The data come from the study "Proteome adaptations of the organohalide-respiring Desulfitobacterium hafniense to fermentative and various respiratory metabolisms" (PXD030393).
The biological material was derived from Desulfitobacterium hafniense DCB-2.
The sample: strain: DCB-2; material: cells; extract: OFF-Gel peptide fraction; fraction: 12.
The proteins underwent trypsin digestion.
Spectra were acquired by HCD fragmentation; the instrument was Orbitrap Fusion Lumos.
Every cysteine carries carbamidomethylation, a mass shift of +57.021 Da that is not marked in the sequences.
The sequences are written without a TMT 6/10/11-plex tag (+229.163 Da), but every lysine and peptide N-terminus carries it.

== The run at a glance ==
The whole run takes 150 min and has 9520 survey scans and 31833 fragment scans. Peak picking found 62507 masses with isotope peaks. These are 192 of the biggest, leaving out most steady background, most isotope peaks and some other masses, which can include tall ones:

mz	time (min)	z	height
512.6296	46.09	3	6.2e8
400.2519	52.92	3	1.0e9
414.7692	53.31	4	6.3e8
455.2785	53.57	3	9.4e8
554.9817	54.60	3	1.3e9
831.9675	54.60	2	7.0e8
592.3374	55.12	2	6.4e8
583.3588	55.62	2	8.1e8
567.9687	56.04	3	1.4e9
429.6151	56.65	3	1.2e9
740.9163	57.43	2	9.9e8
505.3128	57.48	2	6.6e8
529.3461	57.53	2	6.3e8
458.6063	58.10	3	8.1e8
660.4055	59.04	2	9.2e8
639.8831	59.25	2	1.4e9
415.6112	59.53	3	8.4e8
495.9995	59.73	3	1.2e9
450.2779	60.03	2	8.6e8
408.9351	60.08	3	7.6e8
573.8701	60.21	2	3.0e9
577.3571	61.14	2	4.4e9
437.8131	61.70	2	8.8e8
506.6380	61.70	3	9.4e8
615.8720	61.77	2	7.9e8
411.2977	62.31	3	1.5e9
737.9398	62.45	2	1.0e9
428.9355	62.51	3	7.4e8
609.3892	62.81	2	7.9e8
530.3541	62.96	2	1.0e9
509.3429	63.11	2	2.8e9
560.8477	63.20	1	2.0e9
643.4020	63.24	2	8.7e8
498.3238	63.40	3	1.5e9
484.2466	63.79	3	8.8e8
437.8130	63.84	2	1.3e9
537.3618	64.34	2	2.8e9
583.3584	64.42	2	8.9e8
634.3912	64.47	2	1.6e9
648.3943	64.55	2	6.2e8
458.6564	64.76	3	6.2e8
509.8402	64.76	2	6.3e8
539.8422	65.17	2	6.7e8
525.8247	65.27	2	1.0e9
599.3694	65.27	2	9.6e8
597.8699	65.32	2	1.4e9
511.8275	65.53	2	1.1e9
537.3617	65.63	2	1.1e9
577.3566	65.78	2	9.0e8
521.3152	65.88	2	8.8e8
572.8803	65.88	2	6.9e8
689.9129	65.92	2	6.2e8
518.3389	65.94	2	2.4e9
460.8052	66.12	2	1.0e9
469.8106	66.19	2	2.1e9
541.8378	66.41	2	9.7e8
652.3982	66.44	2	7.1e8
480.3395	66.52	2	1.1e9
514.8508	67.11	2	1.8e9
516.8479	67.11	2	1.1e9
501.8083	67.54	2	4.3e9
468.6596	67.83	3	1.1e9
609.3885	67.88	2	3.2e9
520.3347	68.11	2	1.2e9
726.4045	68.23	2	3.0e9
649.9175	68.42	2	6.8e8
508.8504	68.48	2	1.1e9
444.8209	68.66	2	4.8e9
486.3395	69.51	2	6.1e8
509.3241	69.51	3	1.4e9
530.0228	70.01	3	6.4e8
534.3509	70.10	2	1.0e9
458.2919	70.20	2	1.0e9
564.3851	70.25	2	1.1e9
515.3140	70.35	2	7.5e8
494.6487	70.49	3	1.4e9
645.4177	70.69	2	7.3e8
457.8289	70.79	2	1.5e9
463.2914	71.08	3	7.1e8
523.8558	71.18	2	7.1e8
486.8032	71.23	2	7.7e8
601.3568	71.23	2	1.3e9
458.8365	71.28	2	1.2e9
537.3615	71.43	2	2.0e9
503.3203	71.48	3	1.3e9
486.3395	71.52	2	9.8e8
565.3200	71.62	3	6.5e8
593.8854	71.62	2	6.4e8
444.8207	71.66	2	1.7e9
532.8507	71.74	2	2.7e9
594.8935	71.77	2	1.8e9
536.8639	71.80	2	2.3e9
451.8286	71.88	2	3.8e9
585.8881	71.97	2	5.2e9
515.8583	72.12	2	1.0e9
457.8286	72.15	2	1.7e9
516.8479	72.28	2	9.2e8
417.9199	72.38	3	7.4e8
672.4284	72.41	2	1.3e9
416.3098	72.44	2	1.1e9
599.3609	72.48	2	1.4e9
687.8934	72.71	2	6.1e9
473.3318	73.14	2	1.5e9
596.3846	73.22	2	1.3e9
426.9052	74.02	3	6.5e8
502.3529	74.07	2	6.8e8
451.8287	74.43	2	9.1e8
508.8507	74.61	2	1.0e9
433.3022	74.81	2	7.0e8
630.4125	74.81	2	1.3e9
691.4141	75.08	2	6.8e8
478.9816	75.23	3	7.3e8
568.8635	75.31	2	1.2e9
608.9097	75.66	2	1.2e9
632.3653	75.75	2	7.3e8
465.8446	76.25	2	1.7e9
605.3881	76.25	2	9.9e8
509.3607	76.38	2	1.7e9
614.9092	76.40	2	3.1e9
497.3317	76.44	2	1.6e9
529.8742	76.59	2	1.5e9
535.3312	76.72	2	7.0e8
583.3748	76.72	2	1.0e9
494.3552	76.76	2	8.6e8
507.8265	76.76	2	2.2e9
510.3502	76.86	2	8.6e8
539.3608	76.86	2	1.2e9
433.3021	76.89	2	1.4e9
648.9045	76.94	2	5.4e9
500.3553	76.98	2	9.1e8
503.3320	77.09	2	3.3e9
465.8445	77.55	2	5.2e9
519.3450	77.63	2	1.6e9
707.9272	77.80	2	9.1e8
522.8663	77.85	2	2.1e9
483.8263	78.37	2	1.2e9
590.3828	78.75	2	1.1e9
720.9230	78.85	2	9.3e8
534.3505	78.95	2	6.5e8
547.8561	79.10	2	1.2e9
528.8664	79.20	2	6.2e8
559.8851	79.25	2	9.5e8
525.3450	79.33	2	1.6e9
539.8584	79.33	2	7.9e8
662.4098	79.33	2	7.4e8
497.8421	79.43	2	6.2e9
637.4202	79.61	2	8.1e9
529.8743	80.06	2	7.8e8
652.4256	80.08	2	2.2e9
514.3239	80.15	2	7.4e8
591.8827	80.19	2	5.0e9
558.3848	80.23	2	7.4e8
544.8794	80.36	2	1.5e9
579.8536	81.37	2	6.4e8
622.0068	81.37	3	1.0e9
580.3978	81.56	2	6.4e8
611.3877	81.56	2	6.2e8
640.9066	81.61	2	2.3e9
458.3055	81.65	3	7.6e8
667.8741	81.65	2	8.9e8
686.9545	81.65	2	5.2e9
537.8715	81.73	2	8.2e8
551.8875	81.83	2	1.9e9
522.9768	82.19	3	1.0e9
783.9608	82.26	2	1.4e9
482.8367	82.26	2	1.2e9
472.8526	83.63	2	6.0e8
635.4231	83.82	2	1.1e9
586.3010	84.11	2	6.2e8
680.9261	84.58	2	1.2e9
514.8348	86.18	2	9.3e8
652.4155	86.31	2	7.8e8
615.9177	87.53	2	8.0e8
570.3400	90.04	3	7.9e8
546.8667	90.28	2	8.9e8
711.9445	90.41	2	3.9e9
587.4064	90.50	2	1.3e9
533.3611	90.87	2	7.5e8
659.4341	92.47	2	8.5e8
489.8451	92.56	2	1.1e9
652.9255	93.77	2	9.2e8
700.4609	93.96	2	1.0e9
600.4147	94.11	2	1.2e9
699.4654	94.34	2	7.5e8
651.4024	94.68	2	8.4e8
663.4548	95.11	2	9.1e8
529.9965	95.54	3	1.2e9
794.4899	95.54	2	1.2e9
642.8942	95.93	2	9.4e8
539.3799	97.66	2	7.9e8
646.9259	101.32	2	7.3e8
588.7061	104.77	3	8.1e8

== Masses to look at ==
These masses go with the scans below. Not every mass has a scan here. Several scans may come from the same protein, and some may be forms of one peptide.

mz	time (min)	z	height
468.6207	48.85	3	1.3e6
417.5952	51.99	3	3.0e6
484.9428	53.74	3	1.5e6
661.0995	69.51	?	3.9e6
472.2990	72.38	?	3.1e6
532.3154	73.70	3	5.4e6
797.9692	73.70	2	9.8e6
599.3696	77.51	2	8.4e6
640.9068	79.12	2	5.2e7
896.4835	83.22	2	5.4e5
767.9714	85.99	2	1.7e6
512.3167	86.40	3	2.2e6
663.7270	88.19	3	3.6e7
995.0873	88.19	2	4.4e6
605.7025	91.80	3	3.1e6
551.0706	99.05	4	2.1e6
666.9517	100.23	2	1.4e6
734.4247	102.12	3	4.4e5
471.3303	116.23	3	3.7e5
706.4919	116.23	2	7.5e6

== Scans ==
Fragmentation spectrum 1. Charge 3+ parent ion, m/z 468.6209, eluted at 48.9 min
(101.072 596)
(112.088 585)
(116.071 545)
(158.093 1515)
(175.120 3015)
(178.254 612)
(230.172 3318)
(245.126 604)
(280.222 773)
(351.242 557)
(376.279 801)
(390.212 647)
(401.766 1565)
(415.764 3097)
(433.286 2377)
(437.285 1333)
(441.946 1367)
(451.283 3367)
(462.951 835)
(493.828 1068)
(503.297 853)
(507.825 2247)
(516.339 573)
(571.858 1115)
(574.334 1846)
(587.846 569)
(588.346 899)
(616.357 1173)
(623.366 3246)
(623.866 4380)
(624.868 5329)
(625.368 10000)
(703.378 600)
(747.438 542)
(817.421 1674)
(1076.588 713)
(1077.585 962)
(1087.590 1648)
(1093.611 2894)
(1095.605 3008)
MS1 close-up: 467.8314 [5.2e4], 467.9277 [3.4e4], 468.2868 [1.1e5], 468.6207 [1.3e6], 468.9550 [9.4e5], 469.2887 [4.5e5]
Sequences that fit:
1. KNEALQSR (confidence 99%)
Protein: Putative serine protein kinase, PrkA (Dhaf_3006, B8FYV6)
Ion assignments:
101.072  imm(Q)
112.088  imm(R-17)
158.093  y1-17
175.120  y1
230.172  whole tag
245.126  y2-17
351.242  b2^2
390.212  y3
415.764  b3^2
451.283  b4^2
503.297  y4
507.825  b5^2
571.858  b6^2
574.334  y5
703.378  y6
817.421  y7

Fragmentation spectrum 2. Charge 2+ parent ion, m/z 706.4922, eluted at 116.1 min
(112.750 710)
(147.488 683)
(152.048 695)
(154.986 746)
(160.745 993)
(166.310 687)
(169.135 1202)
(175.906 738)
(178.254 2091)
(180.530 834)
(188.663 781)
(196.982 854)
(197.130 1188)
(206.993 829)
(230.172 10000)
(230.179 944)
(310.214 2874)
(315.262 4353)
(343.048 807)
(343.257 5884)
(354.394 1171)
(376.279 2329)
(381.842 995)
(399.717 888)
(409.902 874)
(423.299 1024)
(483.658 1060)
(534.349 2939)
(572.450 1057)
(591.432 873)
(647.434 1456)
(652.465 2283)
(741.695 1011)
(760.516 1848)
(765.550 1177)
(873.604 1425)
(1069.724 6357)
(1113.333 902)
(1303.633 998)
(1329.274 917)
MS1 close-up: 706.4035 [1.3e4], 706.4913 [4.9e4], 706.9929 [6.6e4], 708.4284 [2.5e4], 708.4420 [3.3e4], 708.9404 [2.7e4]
Sequences that fit:
1. LPVLILGTK (confidence 99%)
Protein: Ribosomal protein L7Ae/L30e/S12e/Gadd45 (Dhaf_3677, B8FR07)
Ion assignments:
169.135  int(PV-28)
197.130  int(PV)
230.172  whole tag
310.214  int(PVL)
315.262  a1
343.257  b1
376.279  y1
423.299  int(PVLI)
534.349  y3
647.434  y4
652.465  b4
760.516  y5
765.550  b5
873.604  y6
1069.724  y8

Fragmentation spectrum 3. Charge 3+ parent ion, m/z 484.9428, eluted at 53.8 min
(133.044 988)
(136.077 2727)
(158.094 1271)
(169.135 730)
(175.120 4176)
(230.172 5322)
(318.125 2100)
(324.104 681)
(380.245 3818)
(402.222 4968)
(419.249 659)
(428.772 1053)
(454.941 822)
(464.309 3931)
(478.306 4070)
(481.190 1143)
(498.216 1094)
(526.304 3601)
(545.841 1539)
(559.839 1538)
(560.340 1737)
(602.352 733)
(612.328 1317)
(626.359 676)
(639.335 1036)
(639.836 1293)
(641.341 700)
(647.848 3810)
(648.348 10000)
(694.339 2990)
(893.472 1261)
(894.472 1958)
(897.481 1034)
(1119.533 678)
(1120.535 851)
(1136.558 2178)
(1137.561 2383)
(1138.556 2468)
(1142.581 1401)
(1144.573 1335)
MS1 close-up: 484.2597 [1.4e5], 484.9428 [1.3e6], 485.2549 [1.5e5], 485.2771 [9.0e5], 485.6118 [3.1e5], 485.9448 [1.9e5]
Sequences that fit:
1. GDKPVYCR (confidence 99%)
Protein: Uncharacterized protein (Dhaf_1141, B8FZX6)
Ion assignments:
133.044  imm(C(cam))
136.077  imm(Y)
158.094  y1-17
175.120  y1
230.172  whole tag
318.125  y2-17
324.104  int(YC)
380.245  b3^2
402.222  b2
428.772  b4^2
478.306  b5^2
481.190  y3-17
498.216  y3
526.304  y6^2
559.839  b6^2
560.340  b6^2+i
694.339  y5

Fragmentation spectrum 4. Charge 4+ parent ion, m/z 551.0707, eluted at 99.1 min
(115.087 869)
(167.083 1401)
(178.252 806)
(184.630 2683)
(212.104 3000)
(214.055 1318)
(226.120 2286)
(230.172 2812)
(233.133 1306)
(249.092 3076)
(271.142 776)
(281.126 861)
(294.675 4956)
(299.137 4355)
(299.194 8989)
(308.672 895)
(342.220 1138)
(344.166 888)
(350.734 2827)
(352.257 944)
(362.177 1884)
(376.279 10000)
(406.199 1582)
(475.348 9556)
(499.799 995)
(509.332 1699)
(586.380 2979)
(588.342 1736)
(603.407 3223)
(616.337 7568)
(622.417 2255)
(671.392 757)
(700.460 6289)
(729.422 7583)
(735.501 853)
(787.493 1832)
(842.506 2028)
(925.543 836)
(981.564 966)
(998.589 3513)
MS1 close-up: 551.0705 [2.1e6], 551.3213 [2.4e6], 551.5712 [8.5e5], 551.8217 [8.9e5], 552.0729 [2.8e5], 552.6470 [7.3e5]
Sequences that fit:
1. CP[Oxidation]LIITM[Oxidation]LPNSPQVK (confidence 75%)
2. another sequence or form (confidence 25%)
Protein: 2-hydroxy-3-oxopropionate reductase (Dhaf_1173, B8G116), if the peptide is right
Ion assignments:
212.104  int(PN)
226.120  int(PQ)
230.172  whole tag
249.092  int(TM[Oxidation])
281.126  int(PNS-18)
299.137  int(PNS)
342.220  y4-17^2
344.166  int(ITM[Oxidation]-18)
350.734  y4^2
362.177  int(ITM[Oxidation])
376.279  y1
475.348  y2
499.799  y7^2
586.380  y3-17
588.342  a3
603.407  y3
616.337  b3
700.460  y4
729.422  b4
787.493  y5
842.506  b5
925.543  b6-18
981.564  y7-17
998.589  y7

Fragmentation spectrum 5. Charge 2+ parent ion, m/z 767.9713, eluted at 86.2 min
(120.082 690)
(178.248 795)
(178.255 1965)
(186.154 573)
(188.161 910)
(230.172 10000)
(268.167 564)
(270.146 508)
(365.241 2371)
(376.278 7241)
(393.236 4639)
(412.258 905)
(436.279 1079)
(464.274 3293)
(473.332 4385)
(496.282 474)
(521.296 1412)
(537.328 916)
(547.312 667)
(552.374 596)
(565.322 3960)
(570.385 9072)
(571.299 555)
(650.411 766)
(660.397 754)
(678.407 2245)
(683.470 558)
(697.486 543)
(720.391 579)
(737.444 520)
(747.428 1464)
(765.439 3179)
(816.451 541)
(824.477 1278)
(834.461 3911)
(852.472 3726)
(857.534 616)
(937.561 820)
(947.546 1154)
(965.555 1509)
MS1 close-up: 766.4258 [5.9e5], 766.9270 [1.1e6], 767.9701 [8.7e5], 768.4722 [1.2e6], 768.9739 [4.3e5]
Sequences that fit:
1. YATLSSLPPK (confidence 99%)
Protein: Acetyl-coenzyme A carboxylase carboxyl transferase subunit beta (accD, B8FTK7)
Ion assignments:
230.172  whole tag
365.241  a1
376.278  y1
393.236  b1
436.279  a2
464.274  b2
473.332  y2
537.328  a3
547.312  b3-18
552.374  y3-18
565.322  b3
570.385  y3
650.411  a4
660.397  b4-18
678.407  b4
683.470  y4
737.444  a5
747.428  b5-18
765.439  b5
824.477  a6
834.461  b6-18
852.472  b6
857.534  y6
937.561  a7
947.546  b7-18
965.555  b7

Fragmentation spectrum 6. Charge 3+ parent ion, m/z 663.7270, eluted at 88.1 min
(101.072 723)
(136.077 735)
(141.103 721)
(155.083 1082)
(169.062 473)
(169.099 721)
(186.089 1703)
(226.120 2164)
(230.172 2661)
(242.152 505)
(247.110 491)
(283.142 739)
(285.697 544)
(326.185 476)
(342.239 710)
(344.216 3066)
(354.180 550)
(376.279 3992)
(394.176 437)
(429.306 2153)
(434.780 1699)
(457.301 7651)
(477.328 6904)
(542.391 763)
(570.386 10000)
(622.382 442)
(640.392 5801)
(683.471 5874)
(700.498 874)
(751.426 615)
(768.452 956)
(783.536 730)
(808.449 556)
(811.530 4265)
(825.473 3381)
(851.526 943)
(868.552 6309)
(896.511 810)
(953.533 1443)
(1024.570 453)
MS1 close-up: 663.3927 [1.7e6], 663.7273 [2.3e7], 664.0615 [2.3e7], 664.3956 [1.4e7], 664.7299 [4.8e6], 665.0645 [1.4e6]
Sequences that fit:
1. NIILQGPAGAGQYTK (confidence 99%)
Protein: 6-phosphogluconate dehydrogenase NAD-binding (Dhaf_1318, B8G256)
Ion assignments:
101.072  imm(Q)
136.077  imm(Y)
141.103  int(PA-28)
155.083  int(GP)
169.099  int(PA)
186.089  int(QG)
226.120  int(GPA)
230.172  whole tag
242.152  int(LQ)
283.142  int(QGP)
344.216  b1
354.180  int(QGPA)
376.279  y1
429.306  a2
457.301  b2
477.328  y2
542.391  a3
570.386  b3
622.382  y3-18
640.392  y3
683.471  b4
751.426  y4-17
768.452  y4
783.536  a5
808.449  y5-17
811.530  b5
825.473  y5
851.526  b6-17
868.552  b6
896.511  y6
953.533  y7
1024.570  y8

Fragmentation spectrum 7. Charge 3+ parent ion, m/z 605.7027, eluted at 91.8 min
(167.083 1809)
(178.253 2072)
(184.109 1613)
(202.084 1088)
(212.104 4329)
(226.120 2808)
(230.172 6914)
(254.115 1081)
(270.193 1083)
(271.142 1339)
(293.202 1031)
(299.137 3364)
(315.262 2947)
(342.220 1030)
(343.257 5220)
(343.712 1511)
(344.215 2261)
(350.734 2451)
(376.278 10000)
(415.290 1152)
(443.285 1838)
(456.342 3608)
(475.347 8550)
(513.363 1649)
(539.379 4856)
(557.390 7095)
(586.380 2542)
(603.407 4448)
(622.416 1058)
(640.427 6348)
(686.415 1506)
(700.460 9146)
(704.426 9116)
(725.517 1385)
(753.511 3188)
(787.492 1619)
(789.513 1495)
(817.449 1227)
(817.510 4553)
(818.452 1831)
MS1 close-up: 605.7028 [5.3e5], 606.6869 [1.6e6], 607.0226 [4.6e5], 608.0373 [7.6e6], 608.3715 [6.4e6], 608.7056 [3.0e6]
Sequences that fit:
1. IITM[Oxidation]LPNSPQVK (confidence 99%)
Protein: 2-hydroxy-3-oxopropionate reductase (Dhaf_1173, B8G116)
Ion assignments:
184.109  int(PN-28)
202.084  int(NS)
212.104  int(PN)
226.120  int(PQ)
230.172  whole tag
299.137  int(PNS)
315.262  a1
342.220  y4-17^2
343.257  b1
350.734  y4^2
376.278  y1
456.342  b2
475.347  y2
539.379  b3-18
557.390  b3
586.380  y3-17
603.407  y3
640.427  b4-64
686.415  b4-18
700.460  y4
704.426  b4
753.511  b5-64
787.492  y5
789.513  a5
817.510  b5

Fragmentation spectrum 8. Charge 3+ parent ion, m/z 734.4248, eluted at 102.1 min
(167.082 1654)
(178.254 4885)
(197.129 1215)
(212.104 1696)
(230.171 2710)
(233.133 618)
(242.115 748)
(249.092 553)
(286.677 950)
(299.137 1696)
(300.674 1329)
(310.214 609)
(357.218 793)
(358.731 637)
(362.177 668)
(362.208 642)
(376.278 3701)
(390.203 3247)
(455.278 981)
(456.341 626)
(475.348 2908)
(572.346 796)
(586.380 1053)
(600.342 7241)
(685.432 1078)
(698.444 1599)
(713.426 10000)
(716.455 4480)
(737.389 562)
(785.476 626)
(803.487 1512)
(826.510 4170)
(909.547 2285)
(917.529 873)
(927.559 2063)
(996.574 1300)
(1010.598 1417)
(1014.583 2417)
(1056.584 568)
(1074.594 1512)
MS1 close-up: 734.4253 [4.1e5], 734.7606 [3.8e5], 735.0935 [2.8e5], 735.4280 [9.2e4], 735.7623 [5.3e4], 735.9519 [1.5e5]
Sequences that fit:
1. CPLIITM[Oxidation]LPNSP[Oxidation]QVK (confidence 75%)
2. another sequence or form (confidence 25%)
Protein: 2-hydroxy-3-oxopropionate reductase (Dhaf_1173, B8G116), if the peptide is right
Ion assignments:
212.104  int(PN)
230.171  whole tag
242.115  int(P[Oxidation]Q)
249.092  int(TM[Oxidation])
299.137  int(PNS)
358.731  y4^2
362.177  int(ITM[Oxidation])
362.208  a1
376.278  y1
390.203  b1
475.348  y2
572.346  a3
586.380  y3-17
600.342  b3
685.432  a4
698.444  y4-18
713.426  b4
716.455  y4
785.476  y5-18
803.487  y5
826.510  b5
909.547  b6-18
917.529  y6
927.559  b6
996.574  y7-18
1010.598  b7-64
1014.583  y7
1056.584  b7-18
1074.594  b7

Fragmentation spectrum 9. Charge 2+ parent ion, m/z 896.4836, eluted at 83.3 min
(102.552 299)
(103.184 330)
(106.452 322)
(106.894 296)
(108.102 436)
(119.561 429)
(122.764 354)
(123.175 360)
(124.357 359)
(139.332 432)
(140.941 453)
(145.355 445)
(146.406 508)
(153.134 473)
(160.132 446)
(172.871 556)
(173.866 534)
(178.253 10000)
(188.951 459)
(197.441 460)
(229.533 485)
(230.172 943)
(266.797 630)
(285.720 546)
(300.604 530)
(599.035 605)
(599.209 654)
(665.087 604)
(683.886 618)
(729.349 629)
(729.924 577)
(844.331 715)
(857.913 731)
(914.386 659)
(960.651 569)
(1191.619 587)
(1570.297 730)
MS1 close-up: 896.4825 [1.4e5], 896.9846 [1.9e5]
Sequences that fit: no reliable match

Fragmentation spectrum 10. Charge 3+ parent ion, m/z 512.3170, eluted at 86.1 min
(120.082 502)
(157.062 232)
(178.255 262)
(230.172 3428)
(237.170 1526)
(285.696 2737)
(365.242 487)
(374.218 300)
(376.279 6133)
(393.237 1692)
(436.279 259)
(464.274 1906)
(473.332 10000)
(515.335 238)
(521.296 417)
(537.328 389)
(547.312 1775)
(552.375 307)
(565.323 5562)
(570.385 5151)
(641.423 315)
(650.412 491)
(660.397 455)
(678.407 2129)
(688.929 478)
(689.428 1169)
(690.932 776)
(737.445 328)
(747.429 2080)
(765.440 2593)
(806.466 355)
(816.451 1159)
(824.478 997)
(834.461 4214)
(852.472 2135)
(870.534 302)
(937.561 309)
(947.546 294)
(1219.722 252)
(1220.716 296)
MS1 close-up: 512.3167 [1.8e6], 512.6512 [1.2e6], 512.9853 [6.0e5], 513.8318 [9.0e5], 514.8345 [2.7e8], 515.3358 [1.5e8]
Same neutral mass as scan 5, at another charge and at about the same time. The peaks in common include that scan's b2, b3, b4, b5, b6, y1, y2 and y3.
Sequences that fit:
1. YATLSSLPPK (confidence 99%)
Protein: Acetyl-coenzyme A carboxylase carboxyl transferase subunit beta (accD, B8FTK7)
Ion assignments:
230.172  whole tag
237.170  y2^2
285.696  y3^2
365.242  a1
376.279  y1
393.237  b1
436.279  a2
464.274  b2
473.332  y2
537.328  a3
547.312  b3-18
552.375  y3-18
565.323  b3
570.385  y3
650.412  a4
660.397  b4-18
678.407  b4
737.445  a5
747.429  b5-18
765.440  b5
824.478  a6
834.461  b6-18
852.472  b6
947.546  b7-18

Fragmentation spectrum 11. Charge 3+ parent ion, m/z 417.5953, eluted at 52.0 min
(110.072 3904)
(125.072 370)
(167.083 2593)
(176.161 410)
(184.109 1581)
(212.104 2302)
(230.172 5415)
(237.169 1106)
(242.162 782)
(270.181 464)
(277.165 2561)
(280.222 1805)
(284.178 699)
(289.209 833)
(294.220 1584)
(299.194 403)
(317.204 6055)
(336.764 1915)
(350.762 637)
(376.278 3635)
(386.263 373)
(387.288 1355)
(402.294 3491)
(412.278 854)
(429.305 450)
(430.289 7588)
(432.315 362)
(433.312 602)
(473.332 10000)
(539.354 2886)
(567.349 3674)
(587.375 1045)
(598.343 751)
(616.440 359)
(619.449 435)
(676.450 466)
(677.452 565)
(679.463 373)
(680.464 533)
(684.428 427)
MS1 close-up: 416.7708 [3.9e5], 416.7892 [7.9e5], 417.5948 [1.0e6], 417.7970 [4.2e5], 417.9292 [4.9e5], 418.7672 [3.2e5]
Sequences that fit:
1. SIHPNPK (confidence 99%)
Protein: Polyamine aminopropyltransferase (speE, B8FZR1)
Ion assignments:
110.072  imm(H)
184.109  int(PN-28)
212.104  int(PN)
230.172  whole tag
237.169  y2^2
284.178  b3^2
289.209  a1
317.204  b1
376.278  y1
402.294  a2
412.278  b2-18
430.289  b2
473.332  y2
539.354  a3
567.349  b3
587.375  y3
684.428  y4

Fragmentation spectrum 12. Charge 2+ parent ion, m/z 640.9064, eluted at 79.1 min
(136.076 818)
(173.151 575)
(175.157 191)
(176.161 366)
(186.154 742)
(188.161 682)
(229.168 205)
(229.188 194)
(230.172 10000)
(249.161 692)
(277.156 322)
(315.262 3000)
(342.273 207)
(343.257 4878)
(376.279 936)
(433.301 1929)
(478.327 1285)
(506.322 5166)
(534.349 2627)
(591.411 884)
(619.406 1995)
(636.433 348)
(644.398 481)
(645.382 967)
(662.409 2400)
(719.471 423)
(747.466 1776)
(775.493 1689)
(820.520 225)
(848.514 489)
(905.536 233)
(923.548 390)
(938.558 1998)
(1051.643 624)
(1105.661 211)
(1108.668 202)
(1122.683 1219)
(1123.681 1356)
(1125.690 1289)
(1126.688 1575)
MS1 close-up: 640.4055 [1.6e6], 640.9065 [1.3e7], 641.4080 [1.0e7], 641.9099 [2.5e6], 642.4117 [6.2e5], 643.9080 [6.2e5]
Sequences that fit:
1. LYIQTGK (confidence 99%)
Protein: Pyridoxamine 5'-phosphate oxidase-related FMN-binding (Dhaf_2119, B8FS17)
Ion assignments:
136.076  imm(Y)
230.172  whole tag
249.161  int(YI-28)
277.156  int(YI)
315.262  a1
343.257  b1
376.279  y1
433.301  y2
478.327  a2
506.322  b2
534.349  y3
591.411  a3
619.406  b3
644.398  y4-18
645.382  y4-17
662.409  y4
719.471  a4
747.466  b4
775.493  y5
820.520  a5
848.514  b5
905.536  b6
938.558  y6

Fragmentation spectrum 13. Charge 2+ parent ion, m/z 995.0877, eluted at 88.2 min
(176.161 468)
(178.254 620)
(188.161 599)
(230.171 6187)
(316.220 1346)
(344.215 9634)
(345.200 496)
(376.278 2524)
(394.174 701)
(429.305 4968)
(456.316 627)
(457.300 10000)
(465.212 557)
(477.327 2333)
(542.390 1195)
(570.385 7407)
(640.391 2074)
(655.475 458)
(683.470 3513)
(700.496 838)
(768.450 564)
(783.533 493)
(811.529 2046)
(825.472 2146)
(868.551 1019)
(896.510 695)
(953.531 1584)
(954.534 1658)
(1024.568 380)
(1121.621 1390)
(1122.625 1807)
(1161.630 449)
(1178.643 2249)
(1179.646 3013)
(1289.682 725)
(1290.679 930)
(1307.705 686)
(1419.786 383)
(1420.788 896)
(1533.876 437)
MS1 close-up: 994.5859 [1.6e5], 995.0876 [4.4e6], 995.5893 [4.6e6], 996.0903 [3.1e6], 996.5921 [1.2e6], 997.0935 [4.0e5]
The same neutral mass as scan 6, at another charge and at about the same time. The peaks in common include that scan's y1, y2, y3, y4, y5, y6, y7 and y8.
Sequences that fit:
1. NIILQGPAGAGQYTK (confidence 99%)
Protein: 6-phosphogluconate dehydrogenase NAD-binding (Dhaf_1318, B8G256)
Ion assignments:
230.171  whole tag
316.220  a1
344.215  b1
376.278  y1
429.305  a2
457.300  b2
477.327  y2
542.390  a3
570.385  b3
640.391  y3
655.475  a4
683.470  b4
768.450  y4
783.533  a5
811.529  b5
825.472  y5
868.551  b6
896.510  y6
953.531  y7
954.534  y7+i
1024.568  y8
1121.621  y9
1122.625  y9+i
1178.643  y10
1179.646  y10+i
1289.682  y11-17
1290.679  y11-17+i
1419.786  y12

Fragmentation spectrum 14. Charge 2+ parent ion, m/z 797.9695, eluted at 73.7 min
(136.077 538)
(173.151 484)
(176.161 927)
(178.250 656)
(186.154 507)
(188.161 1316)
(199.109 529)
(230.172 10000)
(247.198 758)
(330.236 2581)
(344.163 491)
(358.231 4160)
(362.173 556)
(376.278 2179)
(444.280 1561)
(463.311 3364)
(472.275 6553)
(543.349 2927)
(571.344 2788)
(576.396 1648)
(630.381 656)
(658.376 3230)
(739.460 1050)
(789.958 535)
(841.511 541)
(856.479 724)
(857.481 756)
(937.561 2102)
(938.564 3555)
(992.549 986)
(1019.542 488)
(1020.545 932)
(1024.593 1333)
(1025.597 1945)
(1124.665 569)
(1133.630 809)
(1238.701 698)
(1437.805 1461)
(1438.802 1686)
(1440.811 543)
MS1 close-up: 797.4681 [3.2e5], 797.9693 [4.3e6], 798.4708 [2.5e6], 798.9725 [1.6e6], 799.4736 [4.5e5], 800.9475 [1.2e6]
Sequences that fit:
1. QNVSPTYLSK (confidence 99%)
Protein: Transcriptional regulator, BadM/Rrf2 family (Dhaf_0818, B8FWZ5)
Ion assignments:
136.077  imm(Y)
199.109  int(PT)
230.172  whole tag
330.236  a1
344.163  int(PTY-18)
358.231  b1
362.173  int(PTY)
376.278  y1
444.280  a2
463.311  y2
472.275  b2
543.349  a3
571.344  b3
576.396  y3
630.381  a4
658.376  b4
739.460  y4
856.479  b6
857.481  b6+i
937.561  y6
1019.542  b7
1024.593  y7

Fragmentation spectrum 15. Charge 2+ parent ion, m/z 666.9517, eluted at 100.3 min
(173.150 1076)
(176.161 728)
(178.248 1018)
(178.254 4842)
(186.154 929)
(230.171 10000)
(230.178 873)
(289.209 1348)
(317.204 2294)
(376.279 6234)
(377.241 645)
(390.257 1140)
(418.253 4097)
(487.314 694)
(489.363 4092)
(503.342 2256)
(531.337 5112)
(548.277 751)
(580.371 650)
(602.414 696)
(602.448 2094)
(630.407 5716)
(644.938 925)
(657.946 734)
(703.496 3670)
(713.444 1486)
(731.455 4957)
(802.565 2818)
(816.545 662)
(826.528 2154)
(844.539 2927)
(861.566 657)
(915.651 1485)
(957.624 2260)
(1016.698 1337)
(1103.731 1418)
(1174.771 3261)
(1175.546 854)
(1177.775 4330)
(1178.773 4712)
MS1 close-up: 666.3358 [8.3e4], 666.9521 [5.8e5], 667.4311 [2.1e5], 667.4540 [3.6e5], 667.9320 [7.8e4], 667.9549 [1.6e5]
Sequences that fit:
1. STIVTLLK (confidence 99%)
Protein: Putative serine protein kinase, PrkA (Dhaf_3006, B8FYV6)
Ion assignments:
230.171  whole tag
289.209  a1
317.204  b1
376.279  y1
390.257  a2
418.253  b2
489.363  y2
503.342  a3
531.337  b3
602.414  a4
602.448  y3
630.407  b4
657.946  p-18^2
703.496  y4
713.444  b5-18
731.455  b5
802.565  y5
816.545  a6
826.528  b6-18
844.539  b6
915.651  y6
957.624  b7
1016.698  y7

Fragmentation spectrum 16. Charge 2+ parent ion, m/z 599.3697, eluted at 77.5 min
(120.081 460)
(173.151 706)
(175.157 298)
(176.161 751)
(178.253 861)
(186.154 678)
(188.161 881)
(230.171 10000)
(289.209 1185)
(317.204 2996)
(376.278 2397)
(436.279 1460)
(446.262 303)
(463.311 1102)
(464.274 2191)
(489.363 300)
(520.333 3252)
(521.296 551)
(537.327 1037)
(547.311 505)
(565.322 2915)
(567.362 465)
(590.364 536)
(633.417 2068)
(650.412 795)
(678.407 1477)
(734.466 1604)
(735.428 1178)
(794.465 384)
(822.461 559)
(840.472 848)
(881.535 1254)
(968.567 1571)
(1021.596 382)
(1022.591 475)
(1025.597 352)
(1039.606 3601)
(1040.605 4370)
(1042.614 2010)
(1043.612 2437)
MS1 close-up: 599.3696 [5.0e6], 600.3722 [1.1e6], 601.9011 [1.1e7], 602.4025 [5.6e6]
Sequences that fit:
1. SFTLGSK (confidence 99%)
Protein: Polyamine aminopropyltransferase (speE, B8FZR1)
Ion assignments:
120.081  imm(F)
230.171  whole tag
289.209  a1
317.204  b1
376.278  y1
436.279  a2
446.262  b2-18
463.311  y2
464.274  b2
520.333  y3
537.327  a3
547.311  b3-18
565.322  b3
590.364  p-18^2
633.417  y4
650.412  a4
678.407  b4
734.466  y5
735.428  b5
794.465  a6
822.461  b6
881.535  y6

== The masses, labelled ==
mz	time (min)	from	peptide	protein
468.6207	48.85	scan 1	KNEALQSR	Putative serine protein kinase, PrkA (B8FYV6)
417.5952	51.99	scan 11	SIHPNPK	speE
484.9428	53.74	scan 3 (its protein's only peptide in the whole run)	GDKPVYCR	Uncharacterized protein (B8FZX6) (rests on one peptide)
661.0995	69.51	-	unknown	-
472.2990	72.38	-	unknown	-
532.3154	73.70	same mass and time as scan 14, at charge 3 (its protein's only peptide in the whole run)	QNVSPTYLSK	Transcriptional regulator, BadM/Rrf2 family (B8FWZ5) (rests on one peptide)
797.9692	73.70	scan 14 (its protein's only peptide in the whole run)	QNVSPTYLSK	Transcriptional regulator, BadM/Rrf2 family (B8FWZ5) (rests on one peptide)
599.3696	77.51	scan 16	SFTLGSK	speE
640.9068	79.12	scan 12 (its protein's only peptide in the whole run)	LYIQTGK	Pyridoxamine 5'-phosphate oxidase-related FMN-binding (B8FS17) (rests on one peptide)
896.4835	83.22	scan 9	unknown	-
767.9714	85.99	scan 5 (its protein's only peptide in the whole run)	YATLSSLPPK	accD (rests on one peptide)
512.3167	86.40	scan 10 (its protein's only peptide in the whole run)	YATLSSLPPK	accD (rests on one peptide)
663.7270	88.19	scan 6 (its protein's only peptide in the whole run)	NIILQGPAGAGQYTK	6-phosphogluconate dehydrogenase NAD-binding (B8G256) (rests on one peptide)
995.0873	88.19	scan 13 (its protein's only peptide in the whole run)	NIILQGPAGAGQYTK	6-phosphogluconate dehydrogenase NAD-binding (B8G256) (rests on one peptide)
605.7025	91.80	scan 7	IITM[Oxidation]LPNSPQVK	2-hydroxy-3-oxopropionate reductase (B8G116)
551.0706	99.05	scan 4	CP[Oxidation]LIITM[Oxidation]LPNSPQVK (uncertain)	2-hydroxy-3-oxopropionate reductase (B8G116), if the peptide is right
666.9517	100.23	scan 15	STIVTLLK	Putative serine protein kinase, PrkA (B8FYV6)
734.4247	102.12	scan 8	CPLIITM[Oxidation]LPNSP[Oxidation]QVK (uncertain)	2-hydroxy-3-oxopropionate reductase (B8G116), if the peptide is right
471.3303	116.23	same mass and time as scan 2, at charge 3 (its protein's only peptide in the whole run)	LPVLILGTK	Ribosomal protein L7Ae/L30e/S12e/Gadd45 (B8FR07) (rests on one peptide)
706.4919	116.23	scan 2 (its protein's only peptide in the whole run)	LPVLILGTK	Ribosomal protein L7Ae/L30e/S12e/Gadd45 (B8FR07) (rests on one peptide)

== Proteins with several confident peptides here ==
- Scans 1 and 15: 2 peptides of Putative serine protein kinase, PrkA (Dhaf_3006, B8FYV6). These scans cover residues 109-116 and 307-314 of its 633 residues.
- Scans 11 and 16: 2 peptides of Polyamine aminopropyltransferase (speE, B8FZR1). These scans cover residues 84-90 and 242-248 of its 289 residues.